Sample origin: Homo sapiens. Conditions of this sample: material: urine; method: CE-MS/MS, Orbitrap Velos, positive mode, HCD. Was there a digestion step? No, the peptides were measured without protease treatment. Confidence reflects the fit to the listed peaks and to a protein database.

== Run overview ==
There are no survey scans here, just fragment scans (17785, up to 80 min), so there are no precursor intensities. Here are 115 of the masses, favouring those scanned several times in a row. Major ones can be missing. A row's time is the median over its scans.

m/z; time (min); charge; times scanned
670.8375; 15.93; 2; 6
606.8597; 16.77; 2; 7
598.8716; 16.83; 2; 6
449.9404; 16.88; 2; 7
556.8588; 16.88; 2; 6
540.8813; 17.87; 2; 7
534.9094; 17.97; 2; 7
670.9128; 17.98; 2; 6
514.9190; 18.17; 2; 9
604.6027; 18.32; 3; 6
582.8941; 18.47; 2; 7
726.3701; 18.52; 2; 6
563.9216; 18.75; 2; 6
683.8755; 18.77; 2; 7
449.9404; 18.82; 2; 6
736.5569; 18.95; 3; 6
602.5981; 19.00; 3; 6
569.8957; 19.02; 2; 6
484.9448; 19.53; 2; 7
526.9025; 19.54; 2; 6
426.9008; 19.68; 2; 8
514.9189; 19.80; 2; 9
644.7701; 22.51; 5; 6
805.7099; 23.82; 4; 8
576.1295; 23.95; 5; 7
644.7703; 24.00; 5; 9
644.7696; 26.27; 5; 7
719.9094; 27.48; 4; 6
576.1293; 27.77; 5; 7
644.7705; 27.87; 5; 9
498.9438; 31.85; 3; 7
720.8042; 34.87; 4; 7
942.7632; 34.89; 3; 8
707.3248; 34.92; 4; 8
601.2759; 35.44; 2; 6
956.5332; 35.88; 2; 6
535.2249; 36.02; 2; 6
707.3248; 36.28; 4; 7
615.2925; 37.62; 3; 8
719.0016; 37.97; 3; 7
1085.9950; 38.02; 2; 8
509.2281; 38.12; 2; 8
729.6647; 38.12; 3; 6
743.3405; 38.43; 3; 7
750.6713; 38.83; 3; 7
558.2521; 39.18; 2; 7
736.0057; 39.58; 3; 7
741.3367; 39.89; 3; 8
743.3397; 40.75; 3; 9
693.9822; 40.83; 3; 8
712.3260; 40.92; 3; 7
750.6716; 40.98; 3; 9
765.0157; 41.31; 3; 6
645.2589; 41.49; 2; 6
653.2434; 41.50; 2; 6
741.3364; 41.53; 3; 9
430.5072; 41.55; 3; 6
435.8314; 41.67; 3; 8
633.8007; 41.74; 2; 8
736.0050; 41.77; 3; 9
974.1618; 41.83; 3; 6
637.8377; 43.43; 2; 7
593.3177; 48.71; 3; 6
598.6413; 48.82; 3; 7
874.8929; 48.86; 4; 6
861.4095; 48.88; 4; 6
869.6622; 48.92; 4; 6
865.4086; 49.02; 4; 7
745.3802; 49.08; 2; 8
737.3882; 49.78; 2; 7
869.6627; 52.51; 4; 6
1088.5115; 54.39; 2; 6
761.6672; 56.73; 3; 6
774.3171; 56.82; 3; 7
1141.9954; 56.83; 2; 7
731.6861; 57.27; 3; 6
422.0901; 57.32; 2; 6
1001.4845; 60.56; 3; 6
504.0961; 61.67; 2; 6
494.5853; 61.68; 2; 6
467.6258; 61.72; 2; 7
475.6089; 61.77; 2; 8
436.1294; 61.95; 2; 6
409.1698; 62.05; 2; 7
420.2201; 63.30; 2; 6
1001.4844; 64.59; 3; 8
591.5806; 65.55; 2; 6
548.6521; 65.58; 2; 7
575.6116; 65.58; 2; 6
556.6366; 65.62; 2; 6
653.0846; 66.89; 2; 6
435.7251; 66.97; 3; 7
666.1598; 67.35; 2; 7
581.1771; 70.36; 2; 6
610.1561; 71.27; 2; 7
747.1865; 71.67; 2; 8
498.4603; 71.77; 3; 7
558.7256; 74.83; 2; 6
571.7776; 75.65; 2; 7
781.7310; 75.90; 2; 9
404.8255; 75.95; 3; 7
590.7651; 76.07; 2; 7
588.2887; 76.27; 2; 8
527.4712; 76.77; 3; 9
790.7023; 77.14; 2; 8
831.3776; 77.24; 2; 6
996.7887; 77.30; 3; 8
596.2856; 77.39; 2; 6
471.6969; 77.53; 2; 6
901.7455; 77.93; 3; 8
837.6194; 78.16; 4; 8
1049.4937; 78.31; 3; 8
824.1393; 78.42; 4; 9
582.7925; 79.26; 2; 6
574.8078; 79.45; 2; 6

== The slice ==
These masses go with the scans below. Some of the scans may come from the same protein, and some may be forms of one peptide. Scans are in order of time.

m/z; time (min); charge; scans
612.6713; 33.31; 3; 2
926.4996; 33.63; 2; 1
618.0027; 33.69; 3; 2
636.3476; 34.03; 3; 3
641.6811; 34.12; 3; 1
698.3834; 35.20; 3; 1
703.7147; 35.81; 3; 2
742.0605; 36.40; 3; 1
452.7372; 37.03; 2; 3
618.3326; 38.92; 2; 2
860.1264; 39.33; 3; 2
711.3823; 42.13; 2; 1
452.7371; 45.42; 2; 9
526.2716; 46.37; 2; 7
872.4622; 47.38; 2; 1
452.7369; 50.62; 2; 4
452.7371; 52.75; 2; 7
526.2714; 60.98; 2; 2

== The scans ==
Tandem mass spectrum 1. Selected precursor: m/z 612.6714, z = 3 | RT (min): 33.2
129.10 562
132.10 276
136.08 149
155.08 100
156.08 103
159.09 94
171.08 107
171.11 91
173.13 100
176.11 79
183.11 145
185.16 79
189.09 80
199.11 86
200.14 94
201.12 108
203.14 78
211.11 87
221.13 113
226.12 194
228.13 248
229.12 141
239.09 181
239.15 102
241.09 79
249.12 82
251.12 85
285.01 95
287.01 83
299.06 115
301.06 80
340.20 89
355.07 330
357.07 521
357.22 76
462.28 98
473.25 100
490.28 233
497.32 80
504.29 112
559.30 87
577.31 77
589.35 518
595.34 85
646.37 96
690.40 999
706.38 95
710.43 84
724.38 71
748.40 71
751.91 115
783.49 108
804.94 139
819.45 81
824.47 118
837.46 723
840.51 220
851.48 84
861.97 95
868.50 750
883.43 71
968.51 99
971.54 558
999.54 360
Best hit: LNIRVGGTGMFTVRMAL (99%)
Protein: Uromodulin (UMOD, P07911)
Labelled peaks: y(6) at 690.40, b(9) at 868.50, y(7) at 837.46, a(10) at 971.54, y(5) at 589.35, b(10) at 999.54, y(1) at 132.10, b(2) at 228.13, y(4) at 490.28, a(9) at 840.51, TV-H2O internal at 183.11, y(15)++ at 804.94, b(14)++ at 751.91, FT-CO internal at 221.13, FTVR internal at 504.29, TV internal at 201.12, TV-CO internal at 173.13, y(4)-NH3 at 473.25, y(8) at 968.51, y(16)++ at 861.97, a(2) at 200.14, b(2)-NH3 at 211.11, b(7) at 710.43, b(9)-NH3 at 851.48, FT internal at 249.12, y(7)-H2O at 819.45, b(4) at 497.32, y(2) at 203.14, TVR internal at 357.22, y(14)++ at 748.40

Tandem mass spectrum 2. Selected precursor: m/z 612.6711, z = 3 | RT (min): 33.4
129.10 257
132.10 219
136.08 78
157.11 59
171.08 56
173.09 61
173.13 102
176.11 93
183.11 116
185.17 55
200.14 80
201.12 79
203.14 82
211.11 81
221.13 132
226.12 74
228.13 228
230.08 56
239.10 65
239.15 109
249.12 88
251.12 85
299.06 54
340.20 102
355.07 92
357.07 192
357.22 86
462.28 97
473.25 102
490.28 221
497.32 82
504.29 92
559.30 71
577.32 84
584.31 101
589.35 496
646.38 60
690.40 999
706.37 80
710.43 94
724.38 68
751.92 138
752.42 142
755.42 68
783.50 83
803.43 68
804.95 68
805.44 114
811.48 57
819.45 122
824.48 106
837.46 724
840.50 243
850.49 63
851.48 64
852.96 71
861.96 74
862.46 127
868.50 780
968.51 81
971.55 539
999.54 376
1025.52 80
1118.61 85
The same precursor as scan 1 and at about the same time. The peaks in common include that scan's y(2), y(4), y(5), y(6), y(7), y(8), y(15)++ and y(16)++.
Best hit: LNIRVGGTGMFTVRMAL (99%)
Protein: Uromodulin (UMOD, P07911)
Labelled peaks: y(6) at 690.40, b(9) at 868.50, y(7) at 837.46, a(10) at 971.55, y(5) at 589.35, b(10) at 999.54, a(9) at 840.50, b(2) at 228.13, y(4) at 490.28, y(1) at 132.10, b(14)++ 13C at 752.42, b(14)++ at 751.92, FT-CO internal at 221.13, y(16)++ 13C at 862.46, y(7)-H2O at 819.45, TV-H2O internal at 183.11, y(4)-NH3 at 473.25, TV-CO internal at 173.13, b(7) at 710.43, FTVR internal at 504.29, FT internal at 249.12, TVR internal at 357.22, y(2) at 203.14, b(4) at 497.32, y(8) at 968.51, b(2)-NH3 at 211.11, y(9) at 1025.52, a(2) at 200.14, TV internal at 201.12, y(16)++ at 861.96, b(16)++ at 852.96, y(15)++ at 804.95, b(9)-NH3 at 851.48, b(9)-H2O at 850.49, b(8) at 811.48

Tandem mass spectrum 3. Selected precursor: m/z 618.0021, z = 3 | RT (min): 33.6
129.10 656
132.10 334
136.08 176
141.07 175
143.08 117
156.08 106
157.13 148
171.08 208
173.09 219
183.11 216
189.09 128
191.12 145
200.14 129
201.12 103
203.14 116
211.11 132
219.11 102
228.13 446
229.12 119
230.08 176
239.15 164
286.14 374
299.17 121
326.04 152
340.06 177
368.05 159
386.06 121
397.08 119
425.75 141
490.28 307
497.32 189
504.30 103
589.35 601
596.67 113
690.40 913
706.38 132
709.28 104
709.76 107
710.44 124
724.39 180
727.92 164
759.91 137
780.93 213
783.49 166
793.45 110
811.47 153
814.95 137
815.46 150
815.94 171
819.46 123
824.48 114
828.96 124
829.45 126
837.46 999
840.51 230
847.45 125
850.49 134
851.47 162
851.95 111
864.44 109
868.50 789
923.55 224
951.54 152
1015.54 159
Relative to scan 1, the neutral mass is about 15.99 Da heavier. Recurring here: scan 1's b(4), b(9), y(1), y(2), y(4), y(5), y(6) and y(7). Shifted by that mass: scan 1's b(10) to 1015.54.
Best hit: LNIRVGGTGM(ox)FTVRMAL (99%)
Protein: Uromodulin (UMOD, P07911)
Labelled peaks: y(7) at 837.46, y(6) at 690.40, b(9) at 868.50, y(5) at 589.35, b(2) at 228.13, y(1) at 132.10, y(4) at 490.28, a(9) at 840.51, TV-H2O internal at 183.11, b(4) at 497.32, a(8) at 783.49, b(9)-NH3 at 851.47, b(10) at 1015.54, b(8) at 811.47, b(10)-CH4SO at 951.54, b(9)-H2O++ at 425.75, b(9)-H2O at 850.49, b(2)-NH3 at 211.11, a(2) at 200.14, y(7)-H2O at 819.46, y(2) at 203.14, p-CH4SO+++ at 596.67, b(16)-H2O++ at 851.95, TV internal at 201.12, FTVR internal at 504.30

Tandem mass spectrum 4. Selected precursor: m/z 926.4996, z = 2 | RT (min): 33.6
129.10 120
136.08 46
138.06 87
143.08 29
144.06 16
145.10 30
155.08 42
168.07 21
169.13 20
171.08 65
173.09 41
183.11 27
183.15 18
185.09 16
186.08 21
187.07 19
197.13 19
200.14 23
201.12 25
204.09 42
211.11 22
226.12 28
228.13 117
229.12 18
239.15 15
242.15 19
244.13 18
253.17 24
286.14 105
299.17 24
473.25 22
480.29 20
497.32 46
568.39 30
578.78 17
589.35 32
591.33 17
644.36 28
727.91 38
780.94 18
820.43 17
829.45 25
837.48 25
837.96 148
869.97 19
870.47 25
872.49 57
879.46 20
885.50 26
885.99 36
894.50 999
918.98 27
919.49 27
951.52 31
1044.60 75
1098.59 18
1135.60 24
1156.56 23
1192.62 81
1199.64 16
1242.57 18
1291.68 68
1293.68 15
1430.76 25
Same neutral mass as scan 3, at another charge and at about the same time. Recurring here: scan 3's b(2), b(4), y(5) and y(7).
Best hit: LNIRVGGTGM(ox)FTVRMAL (90%)
Protein: Uromodulin (UMOD, P07911)
Labelled peaks: p-CH4SO++ at 894.50, y(16)-CH4SO++ at 837.96, b(2) at 228.13, y(12)-CH4SO at 1192.62, b(4) at 497.32, y(5) at 589.35, y(7) at 837.48, y(16)++ 13C at 870.47, y(11)-CH4SO at 1135.60, a(2) at 200.14, b(2)-NH3 at 211.11, y(4)-NH3 at 473.25, b(4)-NH3 at 480.29, y(16)++ at 869.97, y(7)-NH3 at 820.43

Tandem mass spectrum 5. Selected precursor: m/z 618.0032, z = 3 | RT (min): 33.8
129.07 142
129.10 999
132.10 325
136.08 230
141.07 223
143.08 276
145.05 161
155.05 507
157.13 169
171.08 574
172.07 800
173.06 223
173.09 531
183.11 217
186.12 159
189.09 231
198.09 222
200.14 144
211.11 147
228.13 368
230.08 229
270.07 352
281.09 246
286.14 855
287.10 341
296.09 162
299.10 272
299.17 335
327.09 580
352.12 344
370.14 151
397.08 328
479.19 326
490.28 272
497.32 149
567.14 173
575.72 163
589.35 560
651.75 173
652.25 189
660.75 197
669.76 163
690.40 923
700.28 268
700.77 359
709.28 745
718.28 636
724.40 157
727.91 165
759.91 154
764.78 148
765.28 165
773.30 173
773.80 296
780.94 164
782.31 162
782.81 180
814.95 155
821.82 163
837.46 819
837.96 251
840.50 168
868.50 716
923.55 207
Same neutral mass as scan 4, in a different charge state and at about the same time. Recurring here: that scan's b(2), b(4), y(5) and y(7).
Best hit: LNIRVGGTGM(ox)FTVRMAL (99%)
Protein: Uromodulin (UMOD, P07911)
Labelled peaks: y(6) at 690.40, y(7) at 837.46, b(9) at 868.50, y(5) at 589.35, b(2) at 228.13, y(1) at 132.10, y(4) at 490.28, a(9) at 840.50, b(14)++ at 759.91, b(4) at 497.32, b(2)-NH3 at 211.11, a(2) at 200.14

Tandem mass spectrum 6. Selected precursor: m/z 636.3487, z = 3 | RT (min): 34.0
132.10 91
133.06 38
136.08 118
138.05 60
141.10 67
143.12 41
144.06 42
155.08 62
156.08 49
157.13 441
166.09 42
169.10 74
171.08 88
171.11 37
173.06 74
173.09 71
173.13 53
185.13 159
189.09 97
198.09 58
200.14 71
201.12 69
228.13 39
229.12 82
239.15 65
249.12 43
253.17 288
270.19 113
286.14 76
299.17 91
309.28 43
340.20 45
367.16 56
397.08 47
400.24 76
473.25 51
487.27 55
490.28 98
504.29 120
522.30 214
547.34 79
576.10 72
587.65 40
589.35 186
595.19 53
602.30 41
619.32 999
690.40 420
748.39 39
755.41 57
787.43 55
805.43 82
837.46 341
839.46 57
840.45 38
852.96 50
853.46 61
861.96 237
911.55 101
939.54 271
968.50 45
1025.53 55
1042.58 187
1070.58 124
Relative to scan 1, the neutral mass is about 71.03 Da heavier. The peaks in common include that scan's y(1), y(4), y(5), y(6), y(7), y(8), y(14)++ and y(16)++. Shifted by that mass, divided by the ion's charge: that scan's b(2) to 299.17 (b(3) here), b(9) to 939.54 (b(10) here), b(10) to 1070.58 (b(11) here), b(14)++ to 787.43 (b(15)++ here).
Best hit: ALNIRVGGTGMFTVRMAL (99%)
Protein: Uromodulin (UMOD, P07911)
Labelled peaks: a(2) at 157.13, y(6) at 690.40, y(7) at 837.46, b(10) at 939.54, y(16)++ at 861.96, a(11) at 1042.58, y(5) at 589.35, b(2) at 185.13, b(11) at 1070.58, FTVR internal at 504.29, a(10) at 911.55, y(4) at 490.28, y(1) at 132.10, b(3) at 299.17, y(16)-NH3++ at 853.46, b(15)++ at 787.43, y(9) at 1025.53, y(4)-NH3 at 473.25, b(16)++ at 852.96, y(8) at 968.50, y(14)++ at 748.39

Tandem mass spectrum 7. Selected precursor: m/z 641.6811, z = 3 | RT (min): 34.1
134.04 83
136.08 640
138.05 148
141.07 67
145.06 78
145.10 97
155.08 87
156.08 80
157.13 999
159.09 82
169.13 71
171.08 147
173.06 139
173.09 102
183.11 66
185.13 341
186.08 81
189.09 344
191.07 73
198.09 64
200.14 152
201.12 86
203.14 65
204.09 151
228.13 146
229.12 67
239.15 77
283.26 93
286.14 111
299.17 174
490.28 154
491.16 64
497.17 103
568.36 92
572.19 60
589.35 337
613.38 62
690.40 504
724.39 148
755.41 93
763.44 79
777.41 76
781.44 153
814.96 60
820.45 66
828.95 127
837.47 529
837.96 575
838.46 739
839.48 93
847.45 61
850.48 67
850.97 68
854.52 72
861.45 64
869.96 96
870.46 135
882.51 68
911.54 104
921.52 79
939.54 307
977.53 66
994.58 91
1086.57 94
Compared with scan 6, the neutral mass is about 16.00 Da heavier. Shared peaks include that scan's b(2), b(3), b(10), y(4), y(5), y(6) and y(7). Shifted by that mass, divided by the ion's charge: scan 6's b(11) to 1086.57, y(16)++ to 869.96.
Best hit: ALNIRVGGTGM(ox)FTVRMAL (99%)
Protein: Uromodulin (UMOD, P07911)
Labelled peaks: a(2) at 157.13, y(16)-CH4SO++ 13C at 838.46, y(16)-CH4SO++ at 837.96, y(7) at 837.47, y(6) at 690.40, b(2) at 185.13, y(5) at 589.35, b(10) at 939.54, b(3) at 299.17, y(4) at 490.28, y(16)++ 13C at 870.46, a(10) at 911.54, y(16)++ at 869.96, b(11) at 1086.57, b(5) at 568.36, b(10)-H2O at 921.52, a(9) at 854.52, b(9) at 882.51, y(9)-CH4SO at 977.53, y(2) at 203.14, y(16)-NH3++ at 861.45

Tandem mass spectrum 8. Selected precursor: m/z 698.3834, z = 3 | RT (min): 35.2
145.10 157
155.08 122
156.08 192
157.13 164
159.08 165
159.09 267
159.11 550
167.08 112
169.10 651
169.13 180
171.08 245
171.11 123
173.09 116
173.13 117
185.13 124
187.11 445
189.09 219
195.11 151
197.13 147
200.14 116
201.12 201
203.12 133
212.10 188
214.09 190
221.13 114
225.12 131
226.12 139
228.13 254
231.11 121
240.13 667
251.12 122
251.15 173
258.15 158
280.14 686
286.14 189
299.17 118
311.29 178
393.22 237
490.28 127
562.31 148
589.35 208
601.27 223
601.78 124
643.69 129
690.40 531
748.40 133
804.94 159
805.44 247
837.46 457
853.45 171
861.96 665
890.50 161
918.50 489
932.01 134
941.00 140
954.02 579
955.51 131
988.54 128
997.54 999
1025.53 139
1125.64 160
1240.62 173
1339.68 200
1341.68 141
Relative to scan 6, the neutral mass is about 186.10 Da heavier. Shared peaks include that scan's y(4), y(5), y(6), y(7), y(9), y(14)++ and y(16)++. Shifted by that mass: that scan's b(10) to 1125.64 (b(12) here).
Best hit: VSALNIRVGGTGMFTVRMAL (99%)
Protein: Uromodulin (UMOD, P07911)
Labelled peaks: y(19)++ at 997.54, b(3)-H2O at 240.13, y(16)++ at 861.96, b(2)-H2O at 169.10, y(18)++ at 954.02, a(2) at 159.11, y(6) at 690.40, y(17)++ at 918.50, y(7) at 837.46, b(2) at 187.11, LN internal at 228.13, y(15)++ 13C at 805.44, y(5) at 589.35, TV internal at 201.12, y(13) at 1339.68, y(12) at 1240.62, y(16)-NH3++ at 853.45, SA internal at 159.08, b(12) at 1125.64, y(15)++ at 804.94, b(3) at 258.15, y(9) at 1025.53, y(14)++ at 748.40, y(19)-H2O++ at 988.54, y(4) at 490.28, y(2)-H2O at 185.13, ALN internal at 299.17, TV-CO internal at 173.13, LN-CO internal at 200.14

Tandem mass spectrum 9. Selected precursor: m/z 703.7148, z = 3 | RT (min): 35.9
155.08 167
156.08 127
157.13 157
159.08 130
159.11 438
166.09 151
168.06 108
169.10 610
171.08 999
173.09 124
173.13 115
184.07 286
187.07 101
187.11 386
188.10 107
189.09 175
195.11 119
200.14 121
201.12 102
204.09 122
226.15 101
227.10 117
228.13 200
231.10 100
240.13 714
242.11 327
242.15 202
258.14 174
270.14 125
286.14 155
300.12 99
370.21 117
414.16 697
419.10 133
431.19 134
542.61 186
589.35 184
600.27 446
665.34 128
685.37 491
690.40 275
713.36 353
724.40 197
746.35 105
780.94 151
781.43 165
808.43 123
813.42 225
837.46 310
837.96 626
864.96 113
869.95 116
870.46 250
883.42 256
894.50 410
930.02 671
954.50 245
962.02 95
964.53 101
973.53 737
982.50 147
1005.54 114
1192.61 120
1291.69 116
Relative to scan 8, this peptide measures about 15.99 Da heavier. The peaks in common include scan 8's b(2), b(3), y(5), y(6) and y(7). Shifted by that mass, divided by the ion's charge: that scan's y(16)++ to 869.95, y(18)++ to 962.02, y(19)++ to 1005.54.
Best hit: VSALNIRVGGTGM(ox)FTVRMAL (90%)
Protein: Uromodulin (UMOD, P07911)
Labelled peaks: y(19)-CH4SO++ at 973.53, b(3)-H2O at 240.13, y(18)-CH4SO++ at 930.02, y(16)-CH4SO++ at 837.96, b(2)-H2O at 169.10, a(2) at 159.11, b(2) at 187.11, y(7) at 837.46, y(6) at 690.40, y(5) at 589.35, b(3) at 258.14, y(12)-CH4SO at 1192.61, y(16)++ at 869.95, y(13)-CH4SO at 1291.69, y(19)++ at 1005.54, y(18)++ at 962.02

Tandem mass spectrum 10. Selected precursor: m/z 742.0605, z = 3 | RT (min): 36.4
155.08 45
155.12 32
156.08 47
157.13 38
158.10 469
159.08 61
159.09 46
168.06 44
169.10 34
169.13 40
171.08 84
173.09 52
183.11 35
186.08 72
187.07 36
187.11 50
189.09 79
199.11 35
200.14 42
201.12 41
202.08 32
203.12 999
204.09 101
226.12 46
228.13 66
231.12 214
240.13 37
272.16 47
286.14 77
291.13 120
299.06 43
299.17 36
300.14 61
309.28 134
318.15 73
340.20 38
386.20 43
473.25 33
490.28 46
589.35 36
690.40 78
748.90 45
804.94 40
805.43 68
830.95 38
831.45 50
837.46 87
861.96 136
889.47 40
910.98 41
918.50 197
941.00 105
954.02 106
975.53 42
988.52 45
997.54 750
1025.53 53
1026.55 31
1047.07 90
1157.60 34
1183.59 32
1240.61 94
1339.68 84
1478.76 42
Relative to scan 8, the neutral mass is about 131.03 Da heavier. Shared peaks include scan 8's y(9), y(12), y(13), y(15)++, y(16)++, y(17)++, y(18)++ and y(19)++. Shifted by that mass: that scan's b(2) to 318.15 (b(3) here).
Best hit: MVSALNIRVGGTGMFTVRMAL (99%)
Protein: Uromodulin (UMOD, P07911)
Labelled peaks: a(2) at 203.12, y(19)++ at 997.54, b(2) at 231.12, y(17)++ at 918.50, y(16)++ at 861.96, y(18)++ at 954.02, y(12) at 1240.61, y(20)++ at 1047.07, y(7) at 837.46, y(13) at 1339.68, y(6) at 690.40, b(3) at 318.15, LN internal at 228.13, SA internal at 159.08, b(3)-H2O at 300.14, y(9) at 1025.53, VS internal at 187.11, SAL internal at 272.16, y(4) at 490.28, y(19)-H2O++ at 988.52, SALN internal at 386.20, LN-CO internal at 200.14, y(14)-NH3 at 1478.76, TV internal at 201.12, y(15)++ at 804.94, ALN internal at 299.17, y(5) at 589.35, TV-H2O internal at 183.11, VS-H2O internal at 169.10, y(4)-NH3 at 473.25, y(11) at 1183.59

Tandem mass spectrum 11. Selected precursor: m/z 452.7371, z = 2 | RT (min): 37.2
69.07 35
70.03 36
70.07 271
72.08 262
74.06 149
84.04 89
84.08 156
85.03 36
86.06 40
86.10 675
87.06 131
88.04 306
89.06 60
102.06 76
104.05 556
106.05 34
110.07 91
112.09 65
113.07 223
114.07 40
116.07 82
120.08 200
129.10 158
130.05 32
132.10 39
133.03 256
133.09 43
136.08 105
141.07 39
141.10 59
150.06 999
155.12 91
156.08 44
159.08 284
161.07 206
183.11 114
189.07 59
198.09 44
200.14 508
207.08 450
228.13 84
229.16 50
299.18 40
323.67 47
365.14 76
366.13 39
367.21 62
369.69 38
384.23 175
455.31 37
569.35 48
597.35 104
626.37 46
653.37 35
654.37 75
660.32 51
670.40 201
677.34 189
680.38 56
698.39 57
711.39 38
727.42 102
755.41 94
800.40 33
Best hit: NIRVGGTGM (85%)
Protein: Uromodulin (UMOD, P07911)
Labelled peaks: y(1) at 150.06, immonium L/I at 86.10, immonium M at 104.05, a(2) at 200.14, y(2) at 207.08, GT internal at 159.08, immonium V at 72.08, a(7) at 670.40, y(7) at 677.34, b(3) at 384.23, immonium T at 74.06, a(1) at 87.06, b(6) at 597.35, a(8) at 727.42, b(8) at 755.41, b(2) at 228.13, immonium R-NH3 at 112.09, b(3)-NH3 at 367.21, y(2)-H2O at 189.07, b(7) at 698.39, b(7)-H2O at 680.38, y(7)-NH3 at 660.32, a(6) at 569.35, b(6)++ at 299.18, GT-H2O internal at 141.07

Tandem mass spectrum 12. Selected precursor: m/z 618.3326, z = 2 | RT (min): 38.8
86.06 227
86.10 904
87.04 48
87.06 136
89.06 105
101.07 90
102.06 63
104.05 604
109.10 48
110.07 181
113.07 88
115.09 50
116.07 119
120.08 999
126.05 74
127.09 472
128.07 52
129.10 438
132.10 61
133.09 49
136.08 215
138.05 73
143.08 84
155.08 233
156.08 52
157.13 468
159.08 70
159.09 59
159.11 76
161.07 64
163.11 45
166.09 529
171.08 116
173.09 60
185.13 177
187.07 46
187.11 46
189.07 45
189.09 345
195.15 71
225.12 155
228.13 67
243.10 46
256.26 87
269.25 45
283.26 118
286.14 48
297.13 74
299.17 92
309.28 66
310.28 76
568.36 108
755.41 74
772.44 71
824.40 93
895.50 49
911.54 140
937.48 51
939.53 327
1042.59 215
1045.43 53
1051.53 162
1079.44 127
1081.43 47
Compared with scan 6, this peptide measures about 671.37 Da lighter. The peaks in common include that scan's b(2), b(3) and b(10). Shifted by that mass: that scan's y(7) to 166.09 (y(1) here), y(8) to 297.13 (y(2) here).
Best hit: ALNIRVGGTGMF (99%)
Protein: Uromodulin (UMOD, P07911)
Labelled peaks: immonium F at 120.08, immonium L/I at 86.10, immonium M at 104.05, y(1) at 166.09, a(2) at 157.13, b(10) at 939.53, b(2) at 185.13, y(10) at 1051.53, a(10) at 911.54, immonium N at 87.06, b(5) at 568.36, y(8) at 824.40, b(3) at 299.17, y(2) at 297.13, GT internal at 159.08, LN internal at 228.13, GM-CO internal at 161.07, GM internal at 189.07

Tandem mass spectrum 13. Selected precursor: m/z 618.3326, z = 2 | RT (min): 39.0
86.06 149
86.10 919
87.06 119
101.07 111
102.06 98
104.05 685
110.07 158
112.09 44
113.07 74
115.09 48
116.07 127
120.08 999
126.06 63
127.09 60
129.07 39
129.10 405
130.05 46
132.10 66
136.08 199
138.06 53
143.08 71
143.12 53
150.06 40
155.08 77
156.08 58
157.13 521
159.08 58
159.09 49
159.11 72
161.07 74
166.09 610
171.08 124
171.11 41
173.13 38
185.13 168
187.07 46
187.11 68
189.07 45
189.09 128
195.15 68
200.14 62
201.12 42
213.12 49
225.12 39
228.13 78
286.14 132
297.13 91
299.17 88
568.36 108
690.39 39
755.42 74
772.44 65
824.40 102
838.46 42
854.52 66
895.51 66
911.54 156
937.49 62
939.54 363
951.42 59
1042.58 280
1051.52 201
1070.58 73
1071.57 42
Same precursor as scan 12 and at about the same time. The peaks in common include that scan's b(2), b(3), b(5), b(10), y(1), y(2) and y(10).
Best hit: ALNIRVGGTGMF (99%)
Protein: Uromodulin (UMOD, P07911)
Labelled peaks: immonium F at 120.08, immonium L/I at 86.10, immonium M at 104.05, y(1) at 166.09, a(2) at 157.13, b(10) at 939.54, a(11) at 1042.58, y(10) at 1051.52, b(2) at 185.13, a(10) at 911.54, immonium N at 87.06, b(5) at 568.36, y(2) at 297.13, b(3) at 299.17, LN internal at 228.13, GM-CO internal at 161.07, b(11) at 1070.58, LN-CO internal at 200.14, y(9) at 937.49, GT internal at 159.08, GM internal at 189.07, immonium R-NH3 at 112.09

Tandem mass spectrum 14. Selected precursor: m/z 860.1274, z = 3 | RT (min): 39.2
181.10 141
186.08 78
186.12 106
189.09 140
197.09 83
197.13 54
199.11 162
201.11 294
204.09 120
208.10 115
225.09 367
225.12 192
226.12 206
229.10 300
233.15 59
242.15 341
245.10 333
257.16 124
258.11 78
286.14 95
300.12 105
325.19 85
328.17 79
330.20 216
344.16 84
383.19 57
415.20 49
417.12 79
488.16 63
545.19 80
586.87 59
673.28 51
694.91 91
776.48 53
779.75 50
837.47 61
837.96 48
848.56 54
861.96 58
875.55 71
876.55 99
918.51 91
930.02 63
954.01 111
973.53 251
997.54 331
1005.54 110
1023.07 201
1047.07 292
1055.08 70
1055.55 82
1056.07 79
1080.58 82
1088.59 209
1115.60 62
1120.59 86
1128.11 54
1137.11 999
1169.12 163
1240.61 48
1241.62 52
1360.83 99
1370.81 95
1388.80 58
Compared with scan 10, the neutral mass is about 354.20 Da heavier. Recurring here: scan 10's y(7), y(12), y(16)++, y(18)++, y(19)++ and y(20)++.
Best hit: LQPM(ox)VSALNIRVGGTGMFTVRMAL (90%)
Protein: Uromodulin (UMOD, P07911)
Labelled peaks: y(22)-CH4SO++ at 1137.11, b(2) at 242.15, y(19)++ at 997.54, y(20)++ at 1047.07, y(21)-CH4SO++ at 1088.59, b(2)-NH3 at 225.12, y(22)++ at 1169.12, y(18)++ at 954.01, y(21)++ at 1120.59, PM(ox)V internal at 344.16, y(7) at 837.47, y(16)++ at 861.96, b(14)-CH4SO at 1388.80, y(12) 13C at 1241.62, y(12) at 1240.61

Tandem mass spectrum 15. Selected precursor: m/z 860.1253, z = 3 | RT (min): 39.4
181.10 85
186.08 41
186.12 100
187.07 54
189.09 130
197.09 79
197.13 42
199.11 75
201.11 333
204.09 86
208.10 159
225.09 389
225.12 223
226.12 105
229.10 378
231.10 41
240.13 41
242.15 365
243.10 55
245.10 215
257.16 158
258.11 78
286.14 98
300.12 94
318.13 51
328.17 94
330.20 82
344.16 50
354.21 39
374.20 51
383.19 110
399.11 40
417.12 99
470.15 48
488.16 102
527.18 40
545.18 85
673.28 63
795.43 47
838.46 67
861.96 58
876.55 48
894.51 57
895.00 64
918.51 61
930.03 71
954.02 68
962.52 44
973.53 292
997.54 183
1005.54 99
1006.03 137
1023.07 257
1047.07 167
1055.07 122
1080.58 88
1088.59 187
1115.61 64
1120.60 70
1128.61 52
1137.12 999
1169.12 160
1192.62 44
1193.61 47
Same precursor as scan 14 and at about the same time. Recurring here: scan 14's b(2), y(16)++, y(18)++, y(19)++, y(20)++, y(21)++ and y(22)++.
Best hit: LQPM(ox)VSALNIRVGGTGMFTVRMAL (90%)
Protein: Uromodulin (UMOD, P07911)
Labelled peaks: y(22)-CH4SO++ at 1137.12, b(2) at 242.15, b(2)-NH3 at 225.12, y(21)-CH4SO++ at 1088.59, y(19)++ at 997.54, y(20)++ at 1047.07, y(22)++ at 1169.12, y(21)++ at 1120.60, y(18)++ at 954.02, y(17)++ at 918.51, y(16)++ at 861.96

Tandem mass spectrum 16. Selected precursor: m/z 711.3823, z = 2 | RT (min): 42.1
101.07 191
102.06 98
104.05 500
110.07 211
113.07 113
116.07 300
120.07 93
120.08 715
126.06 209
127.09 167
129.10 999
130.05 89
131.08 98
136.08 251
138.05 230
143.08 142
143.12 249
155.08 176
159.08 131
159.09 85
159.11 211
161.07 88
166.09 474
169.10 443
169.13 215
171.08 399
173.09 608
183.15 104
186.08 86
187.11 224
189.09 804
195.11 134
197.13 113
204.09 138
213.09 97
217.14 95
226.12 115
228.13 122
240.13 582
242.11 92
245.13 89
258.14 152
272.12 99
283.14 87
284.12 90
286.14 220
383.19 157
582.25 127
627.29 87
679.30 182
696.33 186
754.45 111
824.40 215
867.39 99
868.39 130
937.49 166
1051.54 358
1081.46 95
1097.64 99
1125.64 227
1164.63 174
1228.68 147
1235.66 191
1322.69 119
Relative to scan 12, the neutral mass is about 186.10 Da heavier. Shared peaks include scan 12's y(1), y(8) and y(10). Shifted by that mass: scan 12's b(5) to 754.45 (b(7) here), b(10) to 1125.64 (b(12) here).
Best hit: VSALNIRVGGTGMF (99%)
Protein: Uromodulin (UMOD, P07911)
Labelled peaks: immonium F at 120.08, b(3)-H2O at 240.13, immonium M at 104.05, y(1) at 166.09, b(2)-H2O at 169.10, y(10) at 1051.54, b(12) at 1125.64, b(2) at 187.11, y(8) at 824.40, a(2) at 159.11, y(12) at 1235.66, y(11) at 1164.63, y(9) at 937.49, b(3) at 258.14, y(13) at 1322.69, b(7) at 754.45, a(12) at 1097.64

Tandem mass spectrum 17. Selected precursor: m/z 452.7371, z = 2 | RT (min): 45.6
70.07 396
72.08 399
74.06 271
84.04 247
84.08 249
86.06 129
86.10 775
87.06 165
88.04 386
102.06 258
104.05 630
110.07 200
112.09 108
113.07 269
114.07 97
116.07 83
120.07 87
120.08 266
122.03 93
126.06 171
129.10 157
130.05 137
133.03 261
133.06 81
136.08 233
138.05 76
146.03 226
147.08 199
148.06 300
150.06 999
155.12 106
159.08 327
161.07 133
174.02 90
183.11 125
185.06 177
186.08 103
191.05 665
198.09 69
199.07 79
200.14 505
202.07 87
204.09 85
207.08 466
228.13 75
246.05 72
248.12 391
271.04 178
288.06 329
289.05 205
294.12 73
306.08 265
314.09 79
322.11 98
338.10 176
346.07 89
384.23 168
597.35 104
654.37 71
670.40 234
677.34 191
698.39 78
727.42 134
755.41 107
The same precursor as scan 11, but 8 min later. Recurring here: scan 11's b(2), b(3), b(6), b(7), b(8), y(1), y(2) and y(7).
Best hit: NIRVGGTGM (75%)
Protein: Uromodulin (UMOD, P07911), if the peptide is right
Labelled peaks: y(1) at 150.06, immonium L/I at 86.10, immonium M at 104.05, a(2) at 200.14, y(2) at 207.08, immonium V at 72.08, immonium T at 74.06, a(7) at 670.40, y(7) at 677.34, b(3) at 384.23, a(1) at 87.06, a(8) at 727.42, immonium R-NH3 at 112.09, b(8) at 755.41, b(6) at 597.35, b(7) at 698.39, b(2) at 228.13

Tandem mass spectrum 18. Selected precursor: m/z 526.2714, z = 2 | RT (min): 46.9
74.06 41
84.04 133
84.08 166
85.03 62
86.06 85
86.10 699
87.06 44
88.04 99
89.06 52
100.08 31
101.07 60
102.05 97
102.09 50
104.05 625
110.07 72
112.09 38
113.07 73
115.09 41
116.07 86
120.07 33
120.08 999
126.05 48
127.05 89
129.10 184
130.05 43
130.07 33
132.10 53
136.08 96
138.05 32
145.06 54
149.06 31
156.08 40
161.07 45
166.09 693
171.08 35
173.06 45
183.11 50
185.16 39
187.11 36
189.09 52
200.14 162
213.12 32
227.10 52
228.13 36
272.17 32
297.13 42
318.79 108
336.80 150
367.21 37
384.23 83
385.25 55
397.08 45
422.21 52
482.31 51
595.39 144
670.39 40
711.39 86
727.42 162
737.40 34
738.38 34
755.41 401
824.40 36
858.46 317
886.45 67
Compared with scan 11, the neutral mass is about 147.07 Da heavier. Shared peaks include scan 11's b(2), b(3) and b(8). Moved by the same mass: scan 11's y(1) to 297.13 (y(2) here), y(7) to 824.40 (y(8) here).
Best hit: NIRVGGTGMF (70%)
Protein: Uromodulin (UMOD, P07911), if the peptide is right
Labelled peaks: immonium F at 120.08, immonium L/I at 86.10, y(1) at 166.09, immonium M at 104.05, b(8) at 755.41, a(9) at 858.46, a(8) at 727.42, a(2) at 200.14, b(3) at 384.23, b(9) at 886.45, a(1) at 87.06, y(2) at 297.13, immonium T at 74.06, immonium R-NH3 at 112.09, b(3)-NH3 at 367.21, b(2) at 228.13, y(8) at 824.40, b(8)-NH3 at 738.38, b(8)-H2O at 737.40

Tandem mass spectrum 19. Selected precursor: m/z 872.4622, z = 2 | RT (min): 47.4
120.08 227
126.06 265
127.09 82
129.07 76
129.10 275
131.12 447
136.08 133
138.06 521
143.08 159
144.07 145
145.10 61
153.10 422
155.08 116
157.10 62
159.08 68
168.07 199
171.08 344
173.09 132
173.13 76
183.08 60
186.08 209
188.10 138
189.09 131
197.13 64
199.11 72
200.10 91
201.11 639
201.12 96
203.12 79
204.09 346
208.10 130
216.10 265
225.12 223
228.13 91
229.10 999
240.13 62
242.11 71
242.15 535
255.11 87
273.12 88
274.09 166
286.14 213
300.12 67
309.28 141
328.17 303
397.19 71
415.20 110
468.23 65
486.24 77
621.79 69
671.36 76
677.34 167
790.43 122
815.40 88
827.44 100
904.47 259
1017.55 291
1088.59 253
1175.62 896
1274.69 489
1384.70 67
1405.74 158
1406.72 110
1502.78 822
Best hit: LQPMVSALNIRVGGTGM (99%)
Protein: Uromodulin (UMOD, P07911)
Labelled peaks: y(12) at 1175.62, y(15) at 1502.78, b(2) at 242.15, y(13) at 1274.69, PMV internal at 328.17, y(10) at 1017.55, GGT internal at 216.10, y(9) at 904.47, y(11) at 1088.59, b(2)-NH3 at 225.12, y(7) at 677.34, y(14) at 1405.74, y(8) at 790.43, PMVS internal at 415.20, GGTG internal at 273.12, PMVSA internal at 486.24

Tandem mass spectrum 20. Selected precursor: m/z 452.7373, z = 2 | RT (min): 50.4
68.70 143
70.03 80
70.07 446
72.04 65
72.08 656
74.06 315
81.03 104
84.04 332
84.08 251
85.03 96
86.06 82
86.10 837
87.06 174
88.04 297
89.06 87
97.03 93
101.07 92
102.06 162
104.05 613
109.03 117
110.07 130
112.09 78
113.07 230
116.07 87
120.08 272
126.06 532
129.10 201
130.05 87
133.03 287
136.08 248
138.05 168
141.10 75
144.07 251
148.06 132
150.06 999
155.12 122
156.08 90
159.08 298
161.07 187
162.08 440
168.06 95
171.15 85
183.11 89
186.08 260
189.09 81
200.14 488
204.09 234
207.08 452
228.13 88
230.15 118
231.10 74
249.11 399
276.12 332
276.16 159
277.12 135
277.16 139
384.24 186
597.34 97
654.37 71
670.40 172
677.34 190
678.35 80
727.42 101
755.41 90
The same precursor as scan 11, but 13 min later. Shared peaks include that scan's b(2), b(3), b(6), b(8), y(1), y(2) and y(7).
Best hit: NIRVGGTGM (70%)
Protein: Uromodulin (UMOD, P07911), if the peptide is right
Labelled peaks: y(1) at 150.06, immonium L/I at 86.10, immonium V at 72.08, immonium M at 104.05, a(2) at 200.14, y(2) at 207.08, immonium T at 74.06, y(7) at 677.34, b(3) at 384.24, a(1) at 87.06, a(8) at 727.42, b(6) at 597.34, b(8) at 755.41, b(2) at 228.13, immonium R-NH3 at 112.09

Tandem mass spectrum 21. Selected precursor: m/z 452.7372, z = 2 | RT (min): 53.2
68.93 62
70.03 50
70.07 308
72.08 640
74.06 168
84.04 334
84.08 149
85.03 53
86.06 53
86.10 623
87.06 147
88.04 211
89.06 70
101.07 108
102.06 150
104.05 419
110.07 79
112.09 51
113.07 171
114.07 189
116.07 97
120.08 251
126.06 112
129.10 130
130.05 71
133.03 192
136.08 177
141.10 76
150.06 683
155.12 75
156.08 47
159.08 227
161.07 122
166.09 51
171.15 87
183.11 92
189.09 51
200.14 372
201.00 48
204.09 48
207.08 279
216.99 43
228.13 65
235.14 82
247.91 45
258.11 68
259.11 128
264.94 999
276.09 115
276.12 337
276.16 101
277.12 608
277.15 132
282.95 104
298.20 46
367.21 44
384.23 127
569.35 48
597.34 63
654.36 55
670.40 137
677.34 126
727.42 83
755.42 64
The same precursor as scan 11, but 16 min later. The peaks in common include scan 11's b(2), b(3), b(6), b(8), y(1), y(2) and y(7).
Best hit: NIRVGGTGM (75%)
Protein: Uromodulin (UMOD, P07911), if the peptide is right
Labelled peaks: y(1) at 150.06, immonium V at 72.08, immonium L/I at 86.10, immonium M at 104.05, a(2) at 200.14, y(2) at 207.08, immonium T at 74.06, a(1) at 87.06, b(3) at 384.23, y(7) at 677.34, a(8) at 727.42, b(2) at 228.13, b(8) at 755.42, b(6) at 597.34, immonium R-NH3 at 112.09, a(6) at 569.35, b(3)-NH3 at 367.21

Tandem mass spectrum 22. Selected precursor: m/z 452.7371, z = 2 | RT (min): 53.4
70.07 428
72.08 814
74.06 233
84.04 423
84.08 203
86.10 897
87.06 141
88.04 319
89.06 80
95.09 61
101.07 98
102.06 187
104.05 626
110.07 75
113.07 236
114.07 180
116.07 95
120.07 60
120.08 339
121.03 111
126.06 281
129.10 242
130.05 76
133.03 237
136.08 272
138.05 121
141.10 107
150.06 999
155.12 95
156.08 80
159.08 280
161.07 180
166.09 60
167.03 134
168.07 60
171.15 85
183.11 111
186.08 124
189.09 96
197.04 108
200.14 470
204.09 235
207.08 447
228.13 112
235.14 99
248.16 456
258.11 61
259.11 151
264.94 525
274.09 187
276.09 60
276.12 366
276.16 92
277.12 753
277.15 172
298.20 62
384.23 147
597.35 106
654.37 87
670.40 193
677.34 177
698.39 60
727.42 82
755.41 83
The same precursor as scan 11, but 16 min later. The peaks in common include scan 11's b(2), b(3), b(6), b(7), b(8), y(1), y(2) and y(7).
Best hit: NIRVGGTGM (65%)
Protein: Uromodulin (UMOD, P07911), if the peptide is right
Labelled peaks: y(1) at 150.06, immonium L/I at 86.10, immonium V at 72.08, immonium M at 104.05, a(2) at 200.14, y(2) at 207.08, immonium T at 74.06, a(7) at 670.40, y(7) at 677.34, b(3) at 384.23, a(1) at 87.06, b(2) at 228.13, b(6) at 597.35, b(8) at 755.41, a(8) at 727.42, b(7) at 698.39

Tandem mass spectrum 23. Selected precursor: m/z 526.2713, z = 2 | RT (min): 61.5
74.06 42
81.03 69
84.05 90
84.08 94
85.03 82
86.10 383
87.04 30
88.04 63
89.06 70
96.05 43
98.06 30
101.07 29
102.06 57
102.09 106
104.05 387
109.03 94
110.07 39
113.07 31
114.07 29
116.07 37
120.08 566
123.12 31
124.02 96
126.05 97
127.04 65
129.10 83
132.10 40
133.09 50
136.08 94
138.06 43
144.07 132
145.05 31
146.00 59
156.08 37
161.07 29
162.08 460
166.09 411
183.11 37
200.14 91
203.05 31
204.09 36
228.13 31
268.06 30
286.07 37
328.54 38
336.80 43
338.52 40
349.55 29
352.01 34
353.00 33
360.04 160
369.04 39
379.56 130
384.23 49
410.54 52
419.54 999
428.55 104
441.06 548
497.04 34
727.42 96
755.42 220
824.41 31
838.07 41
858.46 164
Best hit: unassigned

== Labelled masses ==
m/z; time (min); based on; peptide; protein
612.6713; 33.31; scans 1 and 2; LNIRVGGTGMFTVRMAL; UMOD
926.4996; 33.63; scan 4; LNIRVGGTGM(ox)FTVRMAL; UMOD
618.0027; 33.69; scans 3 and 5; LNIRVGGTGM(ox)FTVRMAL; UMOD
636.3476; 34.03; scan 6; ALNIRVGGTGMFTVRMAL; UMOD
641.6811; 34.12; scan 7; ALNIRVGGTGM(ox)FTVRMAL; UMOD
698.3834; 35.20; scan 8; VSALNIRVGGTGMFTVRMAL; UMOD
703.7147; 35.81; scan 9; VSALNIRVGGTGM(ox)FTVRMAL; UMOD
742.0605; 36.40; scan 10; MVSALNIRVGGTGMFTVRMAL; UMOD
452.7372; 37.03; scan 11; NIRVGGTGM; UMOD
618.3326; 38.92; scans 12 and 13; ALNIRVGGTGMF; UMOD
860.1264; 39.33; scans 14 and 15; LQPM(ox)VSALNIRVGGTGMFTVRMAL; UMOD
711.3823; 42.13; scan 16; VSALNIRVGGTGMF; UMOD
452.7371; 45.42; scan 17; NIRVGGTGM (uncertain); UMOD, if the peptide is right
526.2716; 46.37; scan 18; NIRVGGTGMF (uncertain); UMOD, if the peptide is right
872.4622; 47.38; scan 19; LQPMVSALNIRVGGTGM; UMOD
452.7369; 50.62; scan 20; NIRVGGTGM (uncertain); UMOD, if the peptide is right
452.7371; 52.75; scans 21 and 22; NIRVGGTGM (uncertain); UMOD, if the peptide is right
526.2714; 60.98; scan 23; unknown; -

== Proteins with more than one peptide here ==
- Scans 1, 2, 3, 4, 5, 6, 7, 8, 9, 10, 11, 12, 13, 14, 15, 16 and 19: 9 peptides of Uromodulin (UMOD, P07911). These scans cover residues 439-462 of its 640 residues. Scans 17, 18, 20, 21 and 22 may belong here too.